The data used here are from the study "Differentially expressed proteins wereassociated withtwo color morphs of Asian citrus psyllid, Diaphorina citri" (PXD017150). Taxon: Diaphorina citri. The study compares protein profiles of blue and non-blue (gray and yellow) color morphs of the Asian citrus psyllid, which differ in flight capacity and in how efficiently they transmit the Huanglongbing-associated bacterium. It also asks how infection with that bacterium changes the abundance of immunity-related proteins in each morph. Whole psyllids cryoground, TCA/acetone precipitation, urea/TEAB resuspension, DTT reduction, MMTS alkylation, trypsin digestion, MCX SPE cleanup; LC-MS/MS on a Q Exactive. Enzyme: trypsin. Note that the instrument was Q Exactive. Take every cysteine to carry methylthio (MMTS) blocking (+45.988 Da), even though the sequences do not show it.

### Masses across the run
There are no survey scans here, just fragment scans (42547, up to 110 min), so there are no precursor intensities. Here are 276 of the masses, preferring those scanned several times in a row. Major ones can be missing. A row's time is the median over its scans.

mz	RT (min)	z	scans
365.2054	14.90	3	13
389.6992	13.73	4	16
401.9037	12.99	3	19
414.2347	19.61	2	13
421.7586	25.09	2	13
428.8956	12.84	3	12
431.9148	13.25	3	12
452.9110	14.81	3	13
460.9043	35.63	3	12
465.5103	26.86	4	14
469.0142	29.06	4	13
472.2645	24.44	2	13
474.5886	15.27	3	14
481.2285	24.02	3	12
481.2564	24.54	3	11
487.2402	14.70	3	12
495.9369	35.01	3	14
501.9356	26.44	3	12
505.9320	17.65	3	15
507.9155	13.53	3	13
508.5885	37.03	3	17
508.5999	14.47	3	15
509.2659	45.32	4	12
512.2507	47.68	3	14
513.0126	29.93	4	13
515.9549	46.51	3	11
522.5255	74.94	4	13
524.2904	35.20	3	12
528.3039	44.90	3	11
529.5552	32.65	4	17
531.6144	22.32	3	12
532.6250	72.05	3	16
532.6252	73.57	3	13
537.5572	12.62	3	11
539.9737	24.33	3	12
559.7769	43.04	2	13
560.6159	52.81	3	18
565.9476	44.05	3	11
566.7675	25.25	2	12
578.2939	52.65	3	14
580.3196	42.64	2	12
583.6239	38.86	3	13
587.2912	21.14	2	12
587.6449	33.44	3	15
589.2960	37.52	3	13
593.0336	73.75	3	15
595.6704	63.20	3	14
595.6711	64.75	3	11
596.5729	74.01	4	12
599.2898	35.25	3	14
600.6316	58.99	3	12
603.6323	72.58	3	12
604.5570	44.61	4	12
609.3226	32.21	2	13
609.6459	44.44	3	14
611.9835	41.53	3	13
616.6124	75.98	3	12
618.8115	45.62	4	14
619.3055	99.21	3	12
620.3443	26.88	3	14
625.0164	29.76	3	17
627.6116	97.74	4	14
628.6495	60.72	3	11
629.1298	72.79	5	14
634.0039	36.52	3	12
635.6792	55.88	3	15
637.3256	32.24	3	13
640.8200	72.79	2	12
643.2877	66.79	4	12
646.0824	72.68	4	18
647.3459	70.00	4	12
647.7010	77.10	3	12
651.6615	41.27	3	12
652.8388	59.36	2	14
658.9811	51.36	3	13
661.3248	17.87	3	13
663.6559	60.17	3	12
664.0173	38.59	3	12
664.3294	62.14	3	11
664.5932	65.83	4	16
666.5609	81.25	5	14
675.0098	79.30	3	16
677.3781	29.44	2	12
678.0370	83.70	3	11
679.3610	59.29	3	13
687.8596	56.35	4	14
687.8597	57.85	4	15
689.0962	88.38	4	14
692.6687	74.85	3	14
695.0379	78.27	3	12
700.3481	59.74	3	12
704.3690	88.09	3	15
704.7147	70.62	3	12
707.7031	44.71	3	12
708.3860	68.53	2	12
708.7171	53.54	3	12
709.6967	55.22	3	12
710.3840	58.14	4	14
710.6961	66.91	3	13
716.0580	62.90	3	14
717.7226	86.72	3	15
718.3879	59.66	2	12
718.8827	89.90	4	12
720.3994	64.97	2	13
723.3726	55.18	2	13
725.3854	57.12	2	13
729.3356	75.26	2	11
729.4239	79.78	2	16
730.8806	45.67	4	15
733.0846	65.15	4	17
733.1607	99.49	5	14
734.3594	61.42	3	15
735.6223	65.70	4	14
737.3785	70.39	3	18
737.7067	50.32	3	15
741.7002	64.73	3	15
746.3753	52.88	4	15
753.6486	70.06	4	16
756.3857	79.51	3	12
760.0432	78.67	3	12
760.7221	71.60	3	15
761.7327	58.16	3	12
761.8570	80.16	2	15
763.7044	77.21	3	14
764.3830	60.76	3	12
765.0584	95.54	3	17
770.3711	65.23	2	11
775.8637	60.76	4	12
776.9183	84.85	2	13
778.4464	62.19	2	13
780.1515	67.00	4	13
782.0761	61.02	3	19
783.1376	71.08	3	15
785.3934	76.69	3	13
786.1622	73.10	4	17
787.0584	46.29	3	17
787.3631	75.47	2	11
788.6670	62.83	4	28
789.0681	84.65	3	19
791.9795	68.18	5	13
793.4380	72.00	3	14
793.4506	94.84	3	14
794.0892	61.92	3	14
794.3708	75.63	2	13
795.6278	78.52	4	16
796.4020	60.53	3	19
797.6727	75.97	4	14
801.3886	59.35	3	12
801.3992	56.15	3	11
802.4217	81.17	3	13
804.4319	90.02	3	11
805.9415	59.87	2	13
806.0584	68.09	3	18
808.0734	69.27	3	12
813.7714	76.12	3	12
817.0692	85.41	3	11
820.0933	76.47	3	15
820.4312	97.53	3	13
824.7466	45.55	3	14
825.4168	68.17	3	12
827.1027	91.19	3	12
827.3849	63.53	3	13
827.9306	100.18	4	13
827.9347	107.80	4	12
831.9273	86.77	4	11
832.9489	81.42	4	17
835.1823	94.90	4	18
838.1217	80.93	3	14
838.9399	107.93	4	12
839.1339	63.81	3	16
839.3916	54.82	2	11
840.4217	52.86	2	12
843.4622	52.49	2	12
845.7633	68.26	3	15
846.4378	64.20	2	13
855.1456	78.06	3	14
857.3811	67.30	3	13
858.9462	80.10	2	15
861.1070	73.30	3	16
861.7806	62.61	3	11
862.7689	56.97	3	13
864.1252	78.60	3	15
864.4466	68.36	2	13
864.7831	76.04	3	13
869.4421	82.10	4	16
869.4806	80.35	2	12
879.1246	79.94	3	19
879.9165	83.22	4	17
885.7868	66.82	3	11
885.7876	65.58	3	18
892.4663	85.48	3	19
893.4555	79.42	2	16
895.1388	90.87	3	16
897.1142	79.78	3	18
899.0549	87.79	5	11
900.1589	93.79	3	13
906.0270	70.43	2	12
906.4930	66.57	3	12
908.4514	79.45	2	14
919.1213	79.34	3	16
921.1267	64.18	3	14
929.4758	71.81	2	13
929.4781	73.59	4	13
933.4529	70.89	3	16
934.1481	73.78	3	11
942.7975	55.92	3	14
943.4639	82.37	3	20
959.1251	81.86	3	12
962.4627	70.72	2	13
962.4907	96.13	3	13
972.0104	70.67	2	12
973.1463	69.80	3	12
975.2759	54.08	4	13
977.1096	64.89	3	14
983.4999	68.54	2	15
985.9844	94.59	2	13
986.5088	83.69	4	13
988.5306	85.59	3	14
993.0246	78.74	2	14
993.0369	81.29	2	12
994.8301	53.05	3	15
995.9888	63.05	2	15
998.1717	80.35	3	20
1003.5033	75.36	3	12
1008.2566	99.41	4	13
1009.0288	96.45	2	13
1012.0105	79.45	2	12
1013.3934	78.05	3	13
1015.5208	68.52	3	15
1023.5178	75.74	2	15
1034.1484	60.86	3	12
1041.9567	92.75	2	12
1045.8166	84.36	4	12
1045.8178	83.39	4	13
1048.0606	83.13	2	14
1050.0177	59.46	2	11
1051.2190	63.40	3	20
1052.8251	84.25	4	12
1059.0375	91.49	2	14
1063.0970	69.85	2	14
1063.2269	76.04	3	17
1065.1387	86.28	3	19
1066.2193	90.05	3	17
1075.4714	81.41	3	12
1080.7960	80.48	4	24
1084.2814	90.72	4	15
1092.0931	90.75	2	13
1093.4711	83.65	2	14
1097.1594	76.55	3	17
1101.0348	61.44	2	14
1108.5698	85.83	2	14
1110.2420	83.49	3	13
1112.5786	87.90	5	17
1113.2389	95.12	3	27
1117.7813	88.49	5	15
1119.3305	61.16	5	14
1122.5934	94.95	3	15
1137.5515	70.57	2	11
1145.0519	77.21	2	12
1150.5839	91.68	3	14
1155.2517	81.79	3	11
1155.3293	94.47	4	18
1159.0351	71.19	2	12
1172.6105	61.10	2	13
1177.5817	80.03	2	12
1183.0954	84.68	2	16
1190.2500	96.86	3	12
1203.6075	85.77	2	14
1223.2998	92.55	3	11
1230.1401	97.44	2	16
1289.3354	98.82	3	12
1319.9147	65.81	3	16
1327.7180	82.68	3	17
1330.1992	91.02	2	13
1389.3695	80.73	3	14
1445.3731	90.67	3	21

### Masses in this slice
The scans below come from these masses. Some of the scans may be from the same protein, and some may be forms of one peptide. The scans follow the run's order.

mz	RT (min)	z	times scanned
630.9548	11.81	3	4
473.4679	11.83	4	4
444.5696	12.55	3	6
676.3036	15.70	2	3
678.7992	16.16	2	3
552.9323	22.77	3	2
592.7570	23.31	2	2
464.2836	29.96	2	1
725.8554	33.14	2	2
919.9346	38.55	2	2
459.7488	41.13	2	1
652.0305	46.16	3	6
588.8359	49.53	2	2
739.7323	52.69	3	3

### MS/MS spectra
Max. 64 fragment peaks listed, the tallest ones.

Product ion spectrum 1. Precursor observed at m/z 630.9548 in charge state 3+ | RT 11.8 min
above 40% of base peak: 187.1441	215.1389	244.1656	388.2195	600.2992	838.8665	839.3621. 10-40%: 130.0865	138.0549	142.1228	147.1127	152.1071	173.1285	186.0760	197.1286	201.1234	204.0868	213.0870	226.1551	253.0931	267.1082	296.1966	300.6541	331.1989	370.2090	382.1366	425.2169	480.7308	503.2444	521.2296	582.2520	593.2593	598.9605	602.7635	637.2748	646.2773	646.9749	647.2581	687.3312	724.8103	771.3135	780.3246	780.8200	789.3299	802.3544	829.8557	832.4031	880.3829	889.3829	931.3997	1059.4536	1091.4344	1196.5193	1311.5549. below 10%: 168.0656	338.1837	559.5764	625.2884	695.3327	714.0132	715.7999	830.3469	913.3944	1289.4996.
Fragment matches:
  147.1127 y1
  244.1656 y2
  331.1989 y3
  388.2195 y4
  503.2444 y5
  600.2992 y6
  300.6541 y6++
  687.3312 y7
  802.3544 y8
  931.3997 y9
  1059.4536 y10
  1196.5193 y11
  1311.5549 y12
  724.8103 y13++
  789.3299 y14++
  838.8665 y15++
  559.5764 y15+++
  889.3829 y16++
  593.2593 y16+++
  215.1389 b2
  695.3327 b6
  832.4031 b7
  480.7308 b8++
  602.7635 b10++
  646.2773 b11++
  780.8200 b14++
  130.0865 y1-NH3
  226.1551 y2-H2O
  370.2090 y4-H2O
  913.3944 y9-H2O
  521.2296 y10-H2O++
  647.2581 y12-H2O++
  715.7999 y13-H2O++
  780.3246 y14-H2O++
  829.8557 y15-H2O++
  830.3469 y15-NH3++
  880.3829 y16-H2O++
  197.1286 b2-H2O
  296.1966 b3-H2O
  637.2748 b11-H2O++
  187.1441 a2
  625.2884 prec-NH3+++
  173.1285 internal TV-CO
  201.1234 internal TV
  213.0870 internal PD
  253.0931 internal HD
  267.1082 internal EH
  382.1366 internal EHD
  839.3621 y15++ iso1
Possible identities:
- LTVEHDHQEDSPDGSPK 99%
From: LOW QUALITY PROTEIN: obscurin-like (LOC103507575, A0A3Q0IPJ2)

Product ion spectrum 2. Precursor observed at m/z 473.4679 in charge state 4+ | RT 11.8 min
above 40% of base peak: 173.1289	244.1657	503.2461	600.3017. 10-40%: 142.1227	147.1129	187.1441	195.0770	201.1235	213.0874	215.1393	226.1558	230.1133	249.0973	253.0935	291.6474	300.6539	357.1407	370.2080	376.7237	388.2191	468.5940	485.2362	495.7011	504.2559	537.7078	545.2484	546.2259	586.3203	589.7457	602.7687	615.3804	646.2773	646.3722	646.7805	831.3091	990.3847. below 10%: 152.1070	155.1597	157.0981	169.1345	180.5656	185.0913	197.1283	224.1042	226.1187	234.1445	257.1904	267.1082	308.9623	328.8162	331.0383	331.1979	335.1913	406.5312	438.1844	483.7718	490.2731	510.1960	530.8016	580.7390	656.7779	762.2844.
Same neutral mass as scan 1, in a different charge state and at about the same time. Recurring here: that scan's b11++, y1, y2, y3, y4, y5, y6 and y6++.
Fragment matches:
  147.1129 y1
  244.1657 y2
  331.1979 y3
  388.2191 y4
  503.2461 y5
  600.3017 y6
  300.6539 y6++
  215.1393 b2
  545.2484 b9++
  602.7687 b10++
  646.2773 b11++
  226.1558 y2-H2O
  157.0981 y3-H2O++
  370.2080 y4-H2O
  485.2362 y5-H2O
  291.6474 y6-H2O++
  197.1283 b2-H2O
  187.1441 a2
  173.1289 internal TV-CO
  185.0913 internal SP
  201.1235 internal TV
  213.0874 internal PD
  249.0973 internal EH-H2O
  253.0935 internal HD
  267.1082 internal EH
  357.1407 internal SPDG
  510.1960 internal DHQE
Possible identities:
- LTVEHDHQEDSPDGSPK 99%
From: LOW QUALITY PROTEIN: obscurin-like (LOC103507575, A0A3Q0IPJ2)

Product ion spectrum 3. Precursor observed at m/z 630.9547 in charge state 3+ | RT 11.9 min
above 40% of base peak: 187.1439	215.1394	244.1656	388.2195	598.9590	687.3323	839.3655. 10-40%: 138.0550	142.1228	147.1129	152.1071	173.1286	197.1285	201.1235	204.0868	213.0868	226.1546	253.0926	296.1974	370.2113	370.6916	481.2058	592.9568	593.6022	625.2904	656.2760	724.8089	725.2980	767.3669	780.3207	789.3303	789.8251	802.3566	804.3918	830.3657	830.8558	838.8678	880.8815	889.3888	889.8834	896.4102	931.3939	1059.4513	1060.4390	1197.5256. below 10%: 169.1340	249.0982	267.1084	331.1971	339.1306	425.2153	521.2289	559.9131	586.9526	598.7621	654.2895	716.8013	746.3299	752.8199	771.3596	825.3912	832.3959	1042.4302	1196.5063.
Same neutral mass as scan 2, at another charge and at about the same time. Shared peaks include scan 2's b2, y1, y2, y3 and y4.
Fragment matches:
  147.1129 y1
  244.1656 y2
  331.1971 y3
  388.2195 y4
  687.3323 y7
  802.3566 y8
  931.3939 y9
  1059.4513 y10
  1196.5063 y11
  598.7621 y11++
  656.2760 y12++
  724.8089 y13++
  789.3303 y14++
  838.8678 y15++
  889.3888 y16++
  215.1394 b2
  832.3959 b7
  226.1546 y2-H2O
  370.2113 y4-H2O
  1042.4302 y10-NH3
  521.2289 y10-H2O++
  780.3207 y14-H2O++
  880.8815 y16-NH3++
  197.1285 b2-H2O
  296.1974 b3-H2O
  187.1439 a2
  173.1286 internal TV-CO
  201.1235 internal TV
  213.0868 internal PD
  249.0982 internal EH-H2O
  253.0926 internal HD
  267.1084 internal EH
  481.2058 internal VEHD
  789.8251 y14++ iso1
  839.3655 y15++ iso1
  889.8834 y16++ iso1
Possible identities:
- LTVEHDHQEDSPDGSPK 99%
From: LOW QUALITY PROTEIN: obscurin-like (LOC103507575, A0A3Q0IPJ2)

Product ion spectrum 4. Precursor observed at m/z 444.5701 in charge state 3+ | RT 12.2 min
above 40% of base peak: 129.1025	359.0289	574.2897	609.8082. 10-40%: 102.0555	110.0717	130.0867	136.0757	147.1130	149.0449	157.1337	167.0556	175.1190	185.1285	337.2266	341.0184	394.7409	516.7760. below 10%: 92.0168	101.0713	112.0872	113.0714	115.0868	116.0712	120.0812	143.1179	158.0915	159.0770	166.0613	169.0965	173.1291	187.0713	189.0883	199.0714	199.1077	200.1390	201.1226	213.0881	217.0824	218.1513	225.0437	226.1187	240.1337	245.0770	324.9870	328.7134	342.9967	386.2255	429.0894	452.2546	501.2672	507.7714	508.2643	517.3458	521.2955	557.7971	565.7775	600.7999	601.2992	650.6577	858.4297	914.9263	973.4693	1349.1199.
Fragment matches:
  175.1190 y1
  517.3458 y4
  337.2266 y5++
  394.7409 y6++
  452.2546 y7++
  516.7760 y8++
  574.2897 y9++
  609.8082 y10++
  185.1285 b2
  158.0915 y1-NH3
  328.7134 y5-NH3++
  386.2255 y6-NH3++
  507.7714 y8-H2O++
  508.2643 y8-NH3++
  565.7775 y9-NH3++
  600.7999 y10-H2O++
  601.2992 y10-NH3++
  157.1337 a2
  159.0770 internal AD-CO
  187.0713 internal AD
  217.0824 internal DE-CO
  245.0770 internal DE
  102.0555 imm E
  112.0872 imm R-NH3
Possible identities:
- LADEDDRLTKR 99%
From: LOW QUALITY PROTEIN: obscurin-like (LOC103507575, A0A3Q0IPJ2)

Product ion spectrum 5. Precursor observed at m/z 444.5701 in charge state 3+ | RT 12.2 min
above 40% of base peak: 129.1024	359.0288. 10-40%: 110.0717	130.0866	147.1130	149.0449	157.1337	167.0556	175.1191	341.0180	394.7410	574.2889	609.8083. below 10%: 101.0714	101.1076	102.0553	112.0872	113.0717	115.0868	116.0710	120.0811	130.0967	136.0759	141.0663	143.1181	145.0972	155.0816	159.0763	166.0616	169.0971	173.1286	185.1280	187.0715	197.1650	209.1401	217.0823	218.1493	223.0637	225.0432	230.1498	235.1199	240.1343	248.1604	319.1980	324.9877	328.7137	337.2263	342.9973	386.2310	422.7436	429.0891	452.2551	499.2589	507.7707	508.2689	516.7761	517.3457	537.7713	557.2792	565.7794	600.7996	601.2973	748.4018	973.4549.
Same precursor as scan 4 and at about the same time. The peaks in common include scan 4's y1, y4, y5++, y6++, y7++, y8++, y9++ and y10++.
Fragment matches:
  175.1191 y1
  517.3457 y4
  337.2263 y5++
  394.7410 y6++
  452.2551 y7++
  516.7761 y8++
  574.2889 y9++
  609.8083 y10++
  185.1280 b2
  328.7137 y5-NH3++
  386.2310 y6-NH3++
  507.7707 y8-H2O++
  565.7794 y9-NH3++
  600.7996 y10-H2O++
  601.2973 y10-NH3++
  157.1337 a2
  101.1076 imm K
  102.0553 imm E
  112.0872 imm R-NH3
Possible identities:
- LADEDDRLTKR 99%
From: LOW QUALITY PROTEIN: obscurin-like (LOC103507575, A0A3Q0IPJ2)

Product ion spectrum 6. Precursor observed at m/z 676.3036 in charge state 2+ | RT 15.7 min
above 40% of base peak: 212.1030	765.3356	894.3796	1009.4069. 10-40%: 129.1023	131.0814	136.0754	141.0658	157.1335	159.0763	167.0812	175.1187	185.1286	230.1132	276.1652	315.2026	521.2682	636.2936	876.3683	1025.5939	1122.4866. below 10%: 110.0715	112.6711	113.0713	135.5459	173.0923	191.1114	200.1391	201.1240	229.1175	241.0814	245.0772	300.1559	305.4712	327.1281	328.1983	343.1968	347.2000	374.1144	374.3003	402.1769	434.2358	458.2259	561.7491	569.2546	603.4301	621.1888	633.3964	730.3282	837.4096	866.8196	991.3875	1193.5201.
Fragment matches:
  175.1187 y1
  276.1652 y2
  347.2000 y3
  434.2358 y4
  521.2682 y5
  636.2936 y6
  765.3356 y7
  894.3796 y8
  1009.4069 y9
  1122.4866 y10
  561.7491 y10++
  1193.5201 y11
  159.0763 b2
  230.1132 b3
  343.1968 b4
  458.2259 b5
  876.3683 y8-H2O
  991.3875 y9-H2O
  141.0658 b2-H2O
  212.1030 b3-H2O
  569.2546 b6-H2O
  131.0814 a2
  315.2026 a4
  157.1335 internal AL-CO
  173.0923 internal AT
  185.1286 internal AL
  201.1240 internal LD-CO
  229.1175 internal LD
  245.0772 internal DE
  300.1559 internal ALD
Possible identities:
- ASALDEEDSSATR 99%
From: LOW QUALITY PROTEIN: obscurin-like (LOC103507575, A0A3Q0IPJ2)

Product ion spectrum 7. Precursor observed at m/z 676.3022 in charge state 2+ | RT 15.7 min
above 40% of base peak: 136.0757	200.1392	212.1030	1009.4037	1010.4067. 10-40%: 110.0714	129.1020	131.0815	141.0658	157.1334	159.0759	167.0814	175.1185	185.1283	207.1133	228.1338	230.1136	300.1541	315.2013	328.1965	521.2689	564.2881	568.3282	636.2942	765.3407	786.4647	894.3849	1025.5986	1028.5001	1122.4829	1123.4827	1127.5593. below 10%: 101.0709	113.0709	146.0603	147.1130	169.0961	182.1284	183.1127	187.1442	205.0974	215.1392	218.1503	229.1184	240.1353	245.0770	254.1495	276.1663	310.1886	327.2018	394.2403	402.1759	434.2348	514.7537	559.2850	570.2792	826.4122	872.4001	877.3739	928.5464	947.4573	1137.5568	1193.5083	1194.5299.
The same precursor as scan 6 and at about the same time. Shared peaks include that scan's y2, y4, y5, y6, y7, y8, y9 and y10.
Fragment matches:
  175.1185 y1
  276.1663 y2
  434.2348 y4
  521.2689 y5
  636.2942 y6
  765.3407 y7
  894.3849 y8
  1009.4037 y9
  1122.4829 y10
  159.0759 b2
  230.1136 b3
  141.0658 b2-H2O
  212.1030 b3-H2O
  131.0815 a2
  300.1541 internal ALD
  1010.4067 y9 iso1
Possible identities:
- ASALDEEDSSATR 99%
From: LOW QUALITY PROTEIN: obscurin-like (LOC103507575, A0A3Q0IPJ2)

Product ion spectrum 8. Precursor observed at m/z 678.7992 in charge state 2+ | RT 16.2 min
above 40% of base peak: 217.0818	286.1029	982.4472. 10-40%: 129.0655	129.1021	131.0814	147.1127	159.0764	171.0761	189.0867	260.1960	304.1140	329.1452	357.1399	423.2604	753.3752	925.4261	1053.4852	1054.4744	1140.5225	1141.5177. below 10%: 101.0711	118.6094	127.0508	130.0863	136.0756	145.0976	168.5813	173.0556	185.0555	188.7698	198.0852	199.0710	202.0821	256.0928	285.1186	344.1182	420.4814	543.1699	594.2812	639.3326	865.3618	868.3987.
Fragment matches:
  147.1127 y1
  260.1960 y2
  423.2604 y3
  639.3326 y5
  753.3752 y6
  868.3987 y7
  925.4261 y8
  982.4472 y9
  1053.4852 y10
  1140.5225 y11
  217.0818 b2
  304.1140 b3
  129.1021 y1-H2O
  130.0863 y1-NH3
  199.0710 b2-H2O
  286.1029 b3-H2O
  357.1399 b4-H2O
  189.0867 a2
  101.0711 internal AG-CO
  129.0655 internal AG
  131.0814 internal SA-CO
  159.0764 internal SA
  173.0556 internal GD
  202.0821 internal NS
  344.1182 internal GGDN
  136.0756 imm Y
  1141.5177 y11 iso1
Possible identities:
- TDSAGGDNSEYIK 99%
From: Small ubiquitin-related modifier (LOC113467337, A0A3Q0ISL1)

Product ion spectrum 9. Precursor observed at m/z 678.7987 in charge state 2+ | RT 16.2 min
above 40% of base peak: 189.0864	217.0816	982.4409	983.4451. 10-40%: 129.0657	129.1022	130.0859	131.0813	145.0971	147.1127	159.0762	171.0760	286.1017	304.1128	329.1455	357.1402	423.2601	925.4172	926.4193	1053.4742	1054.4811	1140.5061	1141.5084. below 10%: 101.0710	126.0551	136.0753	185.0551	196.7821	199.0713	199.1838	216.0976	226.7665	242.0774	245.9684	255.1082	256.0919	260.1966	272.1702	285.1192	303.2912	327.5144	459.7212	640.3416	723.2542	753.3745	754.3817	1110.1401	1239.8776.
Same precursor as scan 8 and at about the same time. Shared peaks include scan 8's y1, y2, y3, y6, y8, y9, y10 and y11.
Fragment matches:
  147.1127 y1
  260.1966 y2
  423.2601 y3
  753.3745 y6
  925.4172 y8
  982.4409 y9
  1053.4742 y10
  1140.5061 y11
  217.0816 b2
  304.1128 b3
  129.1022 y1-H2O
  130.0859 y1-NH3
  199.0713 b2-H2O
  286.1017 b3-H2O
  357.1402 b4-H2O
  189.0864 a2
  101.0710 internal AG-CO
  129.0657 internal AG
  131.0813 internal SA-CO
  159.0762 internal SA
  216.0976 internal SAG
  136.0753 imm Y
  983.4451 y9 iso1
Possible identities:
- TDSAGGDNSEYIK 99%
From: Small ubiquitin-related modifier (LOC113467337, A0A3Q0ISL1)

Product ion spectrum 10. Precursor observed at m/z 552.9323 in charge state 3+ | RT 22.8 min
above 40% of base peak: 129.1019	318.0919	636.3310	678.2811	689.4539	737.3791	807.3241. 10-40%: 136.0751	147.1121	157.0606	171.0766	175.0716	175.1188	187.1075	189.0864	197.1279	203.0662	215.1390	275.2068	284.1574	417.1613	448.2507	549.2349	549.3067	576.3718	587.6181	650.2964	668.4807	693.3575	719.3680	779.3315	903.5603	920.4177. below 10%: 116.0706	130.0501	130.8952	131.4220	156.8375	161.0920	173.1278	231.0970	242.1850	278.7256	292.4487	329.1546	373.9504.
Fragment matches:
  175.1188 y1
  448.2507 y4
  549.3067 y5
  636.3310 y6
  737.3791 y7
  329.1546 b3
  549.2349 b5
  678.2811 b6
  807.3241 b7
  920.4177 b8
  719.3680 y7-H2O
  779.3315 a7
  157.0606 internal SS-H2O
  161.0920 internal TS-CO
  171.0766 internal TS-H2O
  175.0716 internal SS
  187.1075 internal SV
  189.0864 internal TS
  197.1279 internal IT-H2O
  215.1390 internal IT
  136.0751 imm Y
Possible identities:
- RGDYGEEITSTSSVR 99%
From: LOW QUALITY PROTEIN: obscurin-like (LOC103507575, A0A3Q0IPJ2)

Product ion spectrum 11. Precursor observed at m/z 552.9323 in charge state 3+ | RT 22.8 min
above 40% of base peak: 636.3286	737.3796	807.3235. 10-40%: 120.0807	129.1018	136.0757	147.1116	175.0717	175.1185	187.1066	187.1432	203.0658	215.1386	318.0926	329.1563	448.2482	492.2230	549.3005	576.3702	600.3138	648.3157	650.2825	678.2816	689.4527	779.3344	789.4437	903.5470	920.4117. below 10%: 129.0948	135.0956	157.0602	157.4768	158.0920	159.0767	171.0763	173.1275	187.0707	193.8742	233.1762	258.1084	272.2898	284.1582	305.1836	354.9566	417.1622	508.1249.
Same precursor as scan 10 and at about the same time. Shared peaks include scan 10's b6, b7, b8, y1, y4, y5, y6 and y7.
Fragment matches:
  175.1185 y1
  448.2482 y4
  549.3005 y5
  636.3286 y6
  737.3796 y7
  329.1563 b3
  492.2230 b4
  678.2816 b6
  807.3235 b7
  920.4117 b8
  158.0920 y1-NH3
  779.3344 a7
  157.0602 internal SS-H2O
  159.0767 internal GE-CO
  175.0717 internal SS
  187.0707 internal GE
  187.1066 internal SV
  187.1432 internal IT-CO
  215.1386 internal IT
  136.0757 imm Y
Possible identities:
- RGDYGEEITSTSSVR 99%
From: LOW QUALITY PROTEIN: obscurin-like (LOC103507575, A0A3Q0IPJ2)

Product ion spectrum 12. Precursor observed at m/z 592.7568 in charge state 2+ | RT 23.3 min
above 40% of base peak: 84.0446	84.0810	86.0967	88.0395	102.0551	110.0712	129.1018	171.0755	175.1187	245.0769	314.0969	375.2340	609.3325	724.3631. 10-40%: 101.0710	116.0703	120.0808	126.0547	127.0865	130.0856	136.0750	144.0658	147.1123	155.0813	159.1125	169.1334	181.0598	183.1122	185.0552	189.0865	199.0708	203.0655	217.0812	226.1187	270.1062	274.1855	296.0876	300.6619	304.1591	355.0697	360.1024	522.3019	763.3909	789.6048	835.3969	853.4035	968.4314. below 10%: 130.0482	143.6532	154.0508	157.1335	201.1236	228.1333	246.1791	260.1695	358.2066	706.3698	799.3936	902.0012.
Fragment matches:
  175.1187 y1
  274.1855 y2
  375.2340 y3
  522.3019 y4
  609.3325 y5
  724.3631 y6
  853.4035 y7
  968.4314 y8
  217.0812 b2
  358.2066 y3-NH3
  835.3969 y7-H2O
  199.0708 b2-H2O
  314.0969 b3-H2O
  102.0551 a1
  189.0865 a2
  360.1024 internal DED
  84.0446 imm E-H2O
  88.0395 imm D
  120.0808 imm F
Possible identities:
- ESDEDSFTVR 99%
From: LOW QUALITY PROTEIN: obscurin-like (LOC103507575, A0A3Q0IPJ2)

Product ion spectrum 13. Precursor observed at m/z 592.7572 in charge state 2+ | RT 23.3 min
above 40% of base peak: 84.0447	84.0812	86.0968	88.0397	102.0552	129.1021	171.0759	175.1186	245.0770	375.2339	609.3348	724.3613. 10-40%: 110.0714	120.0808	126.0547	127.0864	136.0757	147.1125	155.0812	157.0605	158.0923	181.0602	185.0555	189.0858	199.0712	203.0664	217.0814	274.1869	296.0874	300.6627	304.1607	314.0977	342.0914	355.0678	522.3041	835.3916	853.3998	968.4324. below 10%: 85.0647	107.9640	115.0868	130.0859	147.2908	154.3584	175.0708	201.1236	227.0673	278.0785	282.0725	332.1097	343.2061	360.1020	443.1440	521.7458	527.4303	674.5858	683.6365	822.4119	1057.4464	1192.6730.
Same precursor as scan 12 and at about the same time. Shared peaks include that scan's y1, y2, y3, y4, y5, y6, y7 and y8.
Fragment matches:
  175.1186 y1
  274.1869 y2
  375.2339 y3
  522.3041 y4
  609.3348 y5
  724.3613 y6
  853.3998 y7
  968.4324 y8
  217.0814 b2
  332.1097 b3
  158.0923 y1-NH3
  835.3916 y7-H2O
  199.0712 b2-H2O
  314.0977 b3-H2O
  443.1440 b4-H2O
  102.0552 a1
  189.0858 a2
  175.0708 internal SD-CO
  185.0555 internal SD-H2O
  201.1236 internal TV
  203.0664 internal SD
  227.0673 internal DE-H2O
  245.0770 internal DE
  342.0914 internal DED-H2O
  360.1020 internal DED
  84.0447 imm E-H2O
  88.0397 imm D
  120.0808 imm F
Possible identities:
- ESDEDSFTVR 99%
From: LOW QUALITY PROTEIN: obscurin-like (LOC103507575, A0A3Q0IPJ2)

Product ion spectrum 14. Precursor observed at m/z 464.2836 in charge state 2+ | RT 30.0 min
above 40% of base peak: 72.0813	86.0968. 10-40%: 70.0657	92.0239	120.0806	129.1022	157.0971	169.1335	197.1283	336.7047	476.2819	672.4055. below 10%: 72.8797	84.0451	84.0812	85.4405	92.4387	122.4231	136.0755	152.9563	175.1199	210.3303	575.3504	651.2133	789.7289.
Fragment matches:
  175.1199 y1
  476.2819 y4
  575.3504 y5
  672.4055 y6
  336.7047 y6++
  157.0971 b2
  129.1022 a2
  169.1335 internal VP-CO
  197.1283 internal VP
  70.0657 imm P
  72.0813 imm V
  86.0968 imm L/I
Possible identities:
- VGVPVTSLR 99%
From: Small ubiquitin-related modifier (LOC113467337, A0A3Q0ISL1)

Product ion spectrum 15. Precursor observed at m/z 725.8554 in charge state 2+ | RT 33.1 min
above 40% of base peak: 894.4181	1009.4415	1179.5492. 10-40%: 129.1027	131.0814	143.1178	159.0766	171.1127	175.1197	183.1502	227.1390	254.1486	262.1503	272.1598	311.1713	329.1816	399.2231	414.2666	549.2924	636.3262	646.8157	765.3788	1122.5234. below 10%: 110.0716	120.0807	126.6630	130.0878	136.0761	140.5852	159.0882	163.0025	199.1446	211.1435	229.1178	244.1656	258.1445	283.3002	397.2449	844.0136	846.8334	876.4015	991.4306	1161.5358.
Fragment matches:
  175.1197 y1
  262.1503 y2
  549.2924 y5
  636.3262 y6
  765.3788 y7
  894.4181 y8
  1009.4415 y9
  1122.5234 y10
  1179.5492 y11
  646.8157 y12++
  159.0766 b2
  272.1598 b3
  329.1816 b4
  876.4015 y8-H2O
  991.4306 y9-H2O
  1161.5358 y11-H2O
  254.1486 b3-H2O
  311.1713 b4-H2O
  131.0814 a2
  244.1656 a3
  143.1178 internal LG-CO
  171.1127 internal LG
  229.1178 internal LD
  399.2231 internal LGLD
Possible identities:
- SALGLDEESSSISR 99%
From: LOW QUALITY PROTEIN: obscurin-like (LOC103507575, A0A3Q0IPJ2)

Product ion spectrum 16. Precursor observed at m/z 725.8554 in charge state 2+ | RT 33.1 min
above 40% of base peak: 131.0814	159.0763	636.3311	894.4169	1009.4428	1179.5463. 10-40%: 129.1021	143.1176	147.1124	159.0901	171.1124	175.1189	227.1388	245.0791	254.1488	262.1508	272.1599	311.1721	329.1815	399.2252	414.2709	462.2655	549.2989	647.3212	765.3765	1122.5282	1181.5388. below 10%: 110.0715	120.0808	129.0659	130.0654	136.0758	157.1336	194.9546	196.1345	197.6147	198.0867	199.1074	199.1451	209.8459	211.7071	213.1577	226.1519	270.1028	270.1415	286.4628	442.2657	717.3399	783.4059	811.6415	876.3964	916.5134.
The same precursor as scan 15 and at about the same time. The peaks in common include scan 15's y2, y5, y6, y7, y8, y9, y10 and y11.
Fragment matches:
  175.1189 y1
  262.1508 y2
  462.2655 y4
  549.2989 y5
  636.3311 y6
  765.3765 y7
  894.4169 y8
  1009.4428 y9
  1122.5282 y10
  1179.5463 y11
  159.0763 b2
  272.1599 b3
  329.1815 b4
  442.2657 b5
  254.1488 b3-H2O
  311.1721 b4-H2O
  131.0814 a2
  414.2709 a5
  717.3399 prec-NH3++
  143.1176 internal LG-CO
  171.1124 internal LG
  245.0791 internal DE
  399.2252 internal LGLD
Possible identities:
- SALGLDEESSSISR 99%
From: LOW QUALITY PROTEIN: obscurin-like (LOC103507575, A0A3Q0IPJ2)

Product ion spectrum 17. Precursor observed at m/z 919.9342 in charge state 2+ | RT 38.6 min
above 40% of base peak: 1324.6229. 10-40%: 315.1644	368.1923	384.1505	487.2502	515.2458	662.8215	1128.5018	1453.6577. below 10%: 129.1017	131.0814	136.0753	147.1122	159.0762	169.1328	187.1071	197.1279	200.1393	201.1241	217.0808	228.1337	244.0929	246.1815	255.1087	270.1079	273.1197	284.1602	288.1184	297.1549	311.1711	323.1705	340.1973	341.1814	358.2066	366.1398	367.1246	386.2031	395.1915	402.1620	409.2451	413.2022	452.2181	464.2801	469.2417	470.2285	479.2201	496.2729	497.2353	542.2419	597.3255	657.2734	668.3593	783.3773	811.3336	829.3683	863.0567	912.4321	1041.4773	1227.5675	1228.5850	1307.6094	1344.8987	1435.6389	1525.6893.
Fragment matches:
  147.1122 y1
  246.1815 y2
  409.2451 y3
  496.2729 y4
  597.3255 y5
  668.3593 y6
  783.3773 y7
  912.4321 y8
  1041.4773 y9
  1128.5018 y10
  1227.5675 y11
  1324.6229 y12
  662.8215 y12++
  1453.6577 y13
  228.1337 b3
  315.1644 b4
  386.2031 b5
  515.2458 b6
  129.1017 y1-H2O
  1307.6094 y12-NH3
  1435.6389 y13-H2O
  297.1549 b4-H2O
  368.1923 b5-H2O
  497.2353 b6-H2O
  200.1393 a3
  358.2066 a5
  487.2502 a6
  131.0814 internal SA-CO
  159.0762 internal SA
  169.1328 internal PV-CO
  187.1071 internal VS
  197.1279 internal PV
  201.1241 internal IS
  217.0808 internal SE
  270.1079 internal SAE-H2O
  284.1602 internal PVS
  288.1184 internal SAE
  413.2022 internal EPVS
  542.2419 internal PVSEE
  657.2734 internal PVSEED
  136.0753 imm Y
Possible identities:
- GGISAEPVSEEDATSYVK 99%
From: cAMP-dependent protein kinase type I regulatory subunit (LOC103515736, A0A1S4EJE7)

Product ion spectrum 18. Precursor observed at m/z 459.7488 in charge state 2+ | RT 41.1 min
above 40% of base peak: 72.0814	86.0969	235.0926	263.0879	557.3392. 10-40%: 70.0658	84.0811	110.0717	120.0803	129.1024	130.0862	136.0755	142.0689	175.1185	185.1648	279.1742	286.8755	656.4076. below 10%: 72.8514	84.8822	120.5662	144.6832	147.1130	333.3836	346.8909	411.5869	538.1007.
Fragment matches:
  175.1185 y1
  557.3392 y5
  279.1742 y5++
  656.4076 y6
  263.0879 b2
  235.0926 a2
  70.0658 imm P
  72.0814 imm V
  86.0969 imm L/I
Possible identities:
- LCVPTALR 90%
From: Large ribosomal subunit protein uL13 (LOC103507206, A0A1S4E932)

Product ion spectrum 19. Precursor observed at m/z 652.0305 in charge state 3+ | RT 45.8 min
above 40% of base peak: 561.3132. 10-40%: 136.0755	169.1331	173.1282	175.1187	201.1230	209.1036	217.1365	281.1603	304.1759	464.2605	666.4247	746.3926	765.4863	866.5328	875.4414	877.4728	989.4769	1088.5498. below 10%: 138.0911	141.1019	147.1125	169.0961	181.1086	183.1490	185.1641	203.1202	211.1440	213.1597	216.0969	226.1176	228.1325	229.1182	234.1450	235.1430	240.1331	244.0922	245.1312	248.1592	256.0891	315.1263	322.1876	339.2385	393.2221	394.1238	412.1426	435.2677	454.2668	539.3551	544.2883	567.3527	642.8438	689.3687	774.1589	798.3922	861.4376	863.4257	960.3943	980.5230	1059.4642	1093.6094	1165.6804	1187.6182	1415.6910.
Fragment matches:
  175.1187 y1
  322.1876 y2
  393.2221 y3
  464.2605 y4
  561.3132 y5
  281.1603 y5++
  689.3687 y6
  746.3926 y7
  875.4414 y8
  989.4769 y9
  1088.5498 y10
  1187.6182 y11
  877.4728 y16++
  201.1230 b2
  539.3551 b5
  866.5328 b8
  304.1759 y2-H2O
  544.2883 y5-NH3
  173.1282 a2
  141.1019 internal PA-CO
  169.0961 internal PA
  183.1490 internal PL-CO
  185.1641 internal IV-CO
  211.1440 internal PL
  213.1597 internal IV
  216.0969 internal NE-CO
  226.1176 internal QP
  229.1182 internal DI
  240.1331 internal PAA
  244.0922 internal NE
  339.2385 internal PLK
  454.2668 internal PLKD
  567.3527 internal PLKDI
Possible identities:
- VTPLKDIVVNEGQPAAFR 99%
From: Titin-like (LOC113465487, A0A3Q0IMF5)

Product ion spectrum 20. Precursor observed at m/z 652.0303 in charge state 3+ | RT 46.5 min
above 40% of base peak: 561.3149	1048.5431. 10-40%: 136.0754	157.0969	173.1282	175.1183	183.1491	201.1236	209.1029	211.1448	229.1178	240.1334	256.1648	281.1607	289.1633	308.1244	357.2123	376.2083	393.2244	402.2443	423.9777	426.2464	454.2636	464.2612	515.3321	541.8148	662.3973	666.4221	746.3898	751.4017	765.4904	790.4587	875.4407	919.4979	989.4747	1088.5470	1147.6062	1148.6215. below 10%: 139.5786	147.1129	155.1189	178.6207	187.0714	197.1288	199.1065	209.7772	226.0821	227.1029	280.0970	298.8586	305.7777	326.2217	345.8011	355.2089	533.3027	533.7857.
The same precursor as scan 19. Shared peaks include that scan's y3, y4, y5, y5++, y7, y8, y9 and y10.
Fragment matches:
  175.1183 y1
  393.2244 y3
  464.2612 y4
  561.3149 y5
  281.1607 y5++
  746.3898 y7
  875.4407 y8
  989.4747 y9
  1088.5470 y10
  201.1236 b2
  919.4979 y17-NH3++
  173.1282 a2
  240.1334 internal PAA
  357.2123 internal LKD
  454.2636 internal PLKD
  666.4221 internal PLKDIV
Possible identities:
- VTPLKDIVVNEGQPAAFR 99%
From: Titin-like (LOC113465487, A0A3Q0IMF5)
Likely also present: GVVEEQFLLNR/2 at m/z 652.36, with b2 157.0969, b3 256.1648, y2 289.1633, y3 402.2443, y4 515.3321, y5 662.3973, y6 790.4587, y8 1048.5431, y9 1147.6062

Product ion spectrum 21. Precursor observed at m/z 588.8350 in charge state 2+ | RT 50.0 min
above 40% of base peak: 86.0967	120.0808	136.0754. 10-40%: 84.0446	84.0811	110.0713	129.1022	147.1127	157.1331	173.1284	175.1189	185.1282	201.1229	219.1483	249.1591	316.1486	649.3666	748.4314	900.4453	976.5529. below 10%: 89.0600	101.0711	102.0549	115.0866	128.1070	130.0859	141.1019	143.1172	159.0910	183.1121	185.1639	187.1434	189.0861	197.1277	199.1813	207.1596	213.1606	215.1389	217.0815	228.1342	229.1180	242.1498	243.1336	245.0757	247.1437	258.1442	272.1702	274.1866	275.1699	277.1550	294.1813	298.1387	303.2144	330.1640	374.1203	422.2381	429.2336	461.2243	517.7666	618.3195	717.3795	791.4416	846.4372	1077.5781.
Fragment matches:
  147.1127 y1
  275.1699 y2
  422.2381 y3
  649.3666 y6
  748.4314 y7
  976.5529 y9
  1077.5781 y10
  201.1229 b2
  316.1486 b3
  429.2336 b4
  129.1022 y1-H2O
  130.0859 y1-NH3
  258.1442 y2-NH3
  183.1121 b2-H2O
  298.1387 b3-H2O
  173.1284 a2
  185.1639 internal LV-CO
  189.0861 internal TD-CO
  213.1606 internal LV
  217.0815 internal TD
  228.1342 internal GGI
  229.1180 internal DL
  330.1640 internal TDL
  84.0446 imm Q-NH3
  84.0811 imm K-NH3
  86.0967 imm L/I
  101.0711 imm Q
  120.0808 imm F
Possible identities:
- VTDLVGGIFQK 99%
From: Mitochondrial import inner membrane translocase subunit TIM44 (LOC103508306, A0A1S3CZK3)

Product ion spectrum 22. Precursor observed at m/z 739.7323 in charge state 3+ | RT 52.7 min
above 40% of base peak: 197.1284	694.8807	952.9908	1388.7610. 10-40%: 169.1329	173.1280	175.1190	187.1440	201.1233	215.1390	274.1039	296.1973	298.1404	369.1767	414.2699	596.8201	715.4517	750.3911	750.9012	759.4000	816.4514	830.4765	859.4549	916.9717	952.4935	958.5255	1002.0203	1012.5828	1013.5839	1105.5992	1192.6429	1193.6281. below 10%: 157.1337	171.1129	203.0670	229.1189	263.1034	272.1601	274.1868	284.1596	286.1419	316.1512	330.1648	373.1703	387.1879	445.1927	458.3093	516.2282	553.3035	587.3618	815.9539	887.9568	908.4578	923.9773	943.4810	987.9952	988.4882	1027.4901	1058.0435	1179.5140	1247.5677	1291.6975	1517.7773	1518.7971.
Fragment matches:
  175.1190 y1
  274.1868 y2
  458.3093 y4
  715.4517 y6
  830.4765 y7
  958.5255 y8
  1105.5992 y9
  553.3035 y9++
  1192.6429 y10
  596.8201 y10++
  1291.6975 y11
  1388.7610 y12
  694.8807 y12++
  1517.7773 y13
  759.4000 y13++
  815.9539 y14++
  859.4549 y15++
  916.9717 y16++
  952.4935 y17++
  1002.0203 y18++
  215.1390 b2
  750.3911 y13-H2O++
  943.4810 y17-H2O++
  197.1284 b2-H2O
  296.1973 b3-H2O
  187.1440 a2
  171.1129 internal VA
  173.1280 internal TV-CO
  201.1233 internal TV
  203.0670 internal DS
  272.1601 internal TVA
  274.1039 internal ADS
  284.1596 internal PVS
  286.1419 internal VAD
  298.1404 internal DSL-H2O
  316.1512 internal DSL
  330.1648 internal SLE
  373.1703 internal DKE
  387.1879 internal TVAD
  445.1927 internal DSLE
  816.4514 y14++ iso1
  952.9908 y17++ iso1
Possible identities:
- LTVADSLEPVSFQDKEAIVR 99%
From: cAMP-dependent protein kinase type I regulatory subunit (LOC103515736, A0A1S4EJE7)

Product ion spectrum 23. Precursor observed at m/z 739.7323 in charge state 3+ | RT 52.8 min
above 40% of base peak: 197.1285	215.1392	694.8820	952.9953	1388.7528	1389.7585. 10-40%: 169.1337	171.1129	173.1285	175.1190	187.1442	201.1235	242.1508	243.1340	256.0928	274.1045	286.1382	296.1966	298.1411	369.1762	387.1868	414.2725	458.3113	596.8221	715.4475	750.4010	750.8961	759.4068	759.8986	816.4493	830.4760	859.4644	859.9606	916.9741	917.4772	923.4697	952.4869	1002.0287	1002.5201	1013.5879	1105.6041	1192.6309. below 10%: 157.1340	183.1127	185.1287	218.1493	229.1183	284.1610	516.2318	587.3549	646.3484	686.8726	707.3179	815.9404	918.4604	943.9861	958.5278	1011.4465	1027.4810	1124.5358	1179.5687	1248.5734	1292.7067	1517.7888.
The same precursor as scan 22 and at about the same time. The peaks in common include that scan's y12++, y13, y13++, y14++, y15++, y16++, y17++ and y18++.
Fragment matches:
  175.1190 y1
  458.3113 y4
  587.3549 y5
  715.4475 y6
  830.4760 y7
  958.5278 y8
  1105.6041 y9
  1192.6309 y10
  596.8221 y10++
  646.3484 y11++
  1388.7528 y12
  694.8820 y12++
  1517.7888 y13
  759.4068 y13++
  815.9404 y14++
  859.4644 y15++
  916.9741 y16++
  952.4869 y17++
  1002.0287 y18++
  215.1392 b2
  750.4010 y13-H2O++
  750.8961 y13-NH3++
  943.9861 y17-NH3++
  197.1285 b2-H2O
  296.1966 b3-H2O
  187.1442 a2
  157.1340 internal AI-CO
  171.1129 internal VA
  173.1285 internal TV-CO
  183.1127 internal TV-H2O
  185.1287 internal AI
  201.1235 internal TV
  243.1340 internal LE
  256.0928 internal ADS-H2O
  274.1045 internal ADS
  284.1610 internal PVS
  286.1382 internal VAD
  387.1868 internal TVAD
  816.4493 y14++ iso1
  859.9606 y15++ iso1
  917.4772 y16++ iso1
  952.9953 y17++ iso1
  1389.7585 y12 iso1
Possible identities:
- LTVADSLEPVSFQDKEAIVR 99%
From: cAMP-dependent protein kinase type I regulatory subunit (LOC103515736, A0A1S4EJE7)

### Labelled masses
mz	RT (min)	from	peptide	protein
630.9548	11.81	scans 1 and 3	LTVEHDHQEDSPDGSPK	LOW QUALITY PROTEIN: obscurin-like (A0A3Q0IPJ2)
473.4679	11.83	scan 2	LTVEHDHQEDSPDGSPK	LOW QUALITY PROTEIN: obscurin-like (A0A3Q0IPJ2)
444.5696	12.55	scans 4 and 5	LADEDDRLTKR	LOW QUALITY PROTEIN: obscurin-like (A0A3Q0IPJ2)
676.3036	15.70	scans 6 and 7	ASALDEEDSSATR	LOW QUALITY PROTEIN: obscurin-like (A0A3Q0IPJ2)
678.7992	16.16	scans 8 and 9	TDSAGGDNSEYIK	Small ubiquitin-related modifier (A0A3Q0ISL1)
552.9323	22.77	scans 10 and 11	RGDYGEEITSTSSVR	LOW QUALITY PROTEIN: obscurin-like (A0A3Q0IPJ2)
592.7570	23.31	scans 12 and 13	ESDEDSFTVR	LOW QUALITY PROTEIN: obscurin-like (A0A3Q0IPJ2)
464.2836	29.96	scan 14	VGVPVTSLR	Small ubiquitin-related modifier (A0A3Q0ISL1)
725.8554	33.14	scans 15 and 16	SALGLDEESSSISR	LOW QUALITY PROTEIN: obscurin-like (A0A3Q0IPJ2)
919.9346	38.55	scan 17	GGISAEPVSEEDATSYVK	cAMP-dependent protein kinase type I regulatory subunit (A0A1S4EJE7)
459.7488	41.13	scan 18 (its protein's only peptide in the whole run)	LCVPTALR	Large ribosomal subunit protein uL13 (A0A1S4E932) (rests on one peptide)
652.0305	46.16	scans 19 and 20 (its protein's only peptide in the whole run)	VTPLKDIVVNEGQPAAFR	Titin-like (A0A3Q0IMF5) (rests on one peptide)
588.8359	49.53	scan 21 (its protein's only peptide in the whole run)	VTDLVGGIFQK	Mitochondrial import inner membrane translocase subunit TIM44 (A0A1S3CZK3) (rests on one peptide)
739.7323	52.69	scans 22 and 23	LTVADSLEPVSFQDKEAIVR	cAMP-dependent protein kinase type I regulatory subunit (A0A1S4EJE7)

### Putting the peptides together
- Scans 1, 2, 3, 4, 5, 6, 7, 10, 11, 12, 13, 15 and 16: 6 peptides of LOW QUALITY PROTEIN: obscurin-like (LOC103507575, A0A3Q0IPJ2). These scans cover residues 700-714, 751-763, 767-791, 913-922 and 937-953 of its 5659 residues.
- Scans 8, 9 and 14: 2 peptides of Small ubiquitin-related modifier (LOC113467337, A0A3Q0ISL1). These scans cover residues 7-19 and 51-59 of its 99 residues.
- Scans 17, 22 and 23: 2 peptides of cAMP-dependent protein kinase type I regulatory subunit (LOC103515736, A0A1S4EJE7). These scans cover residues 89-106 and 256-275 of its 372 residues.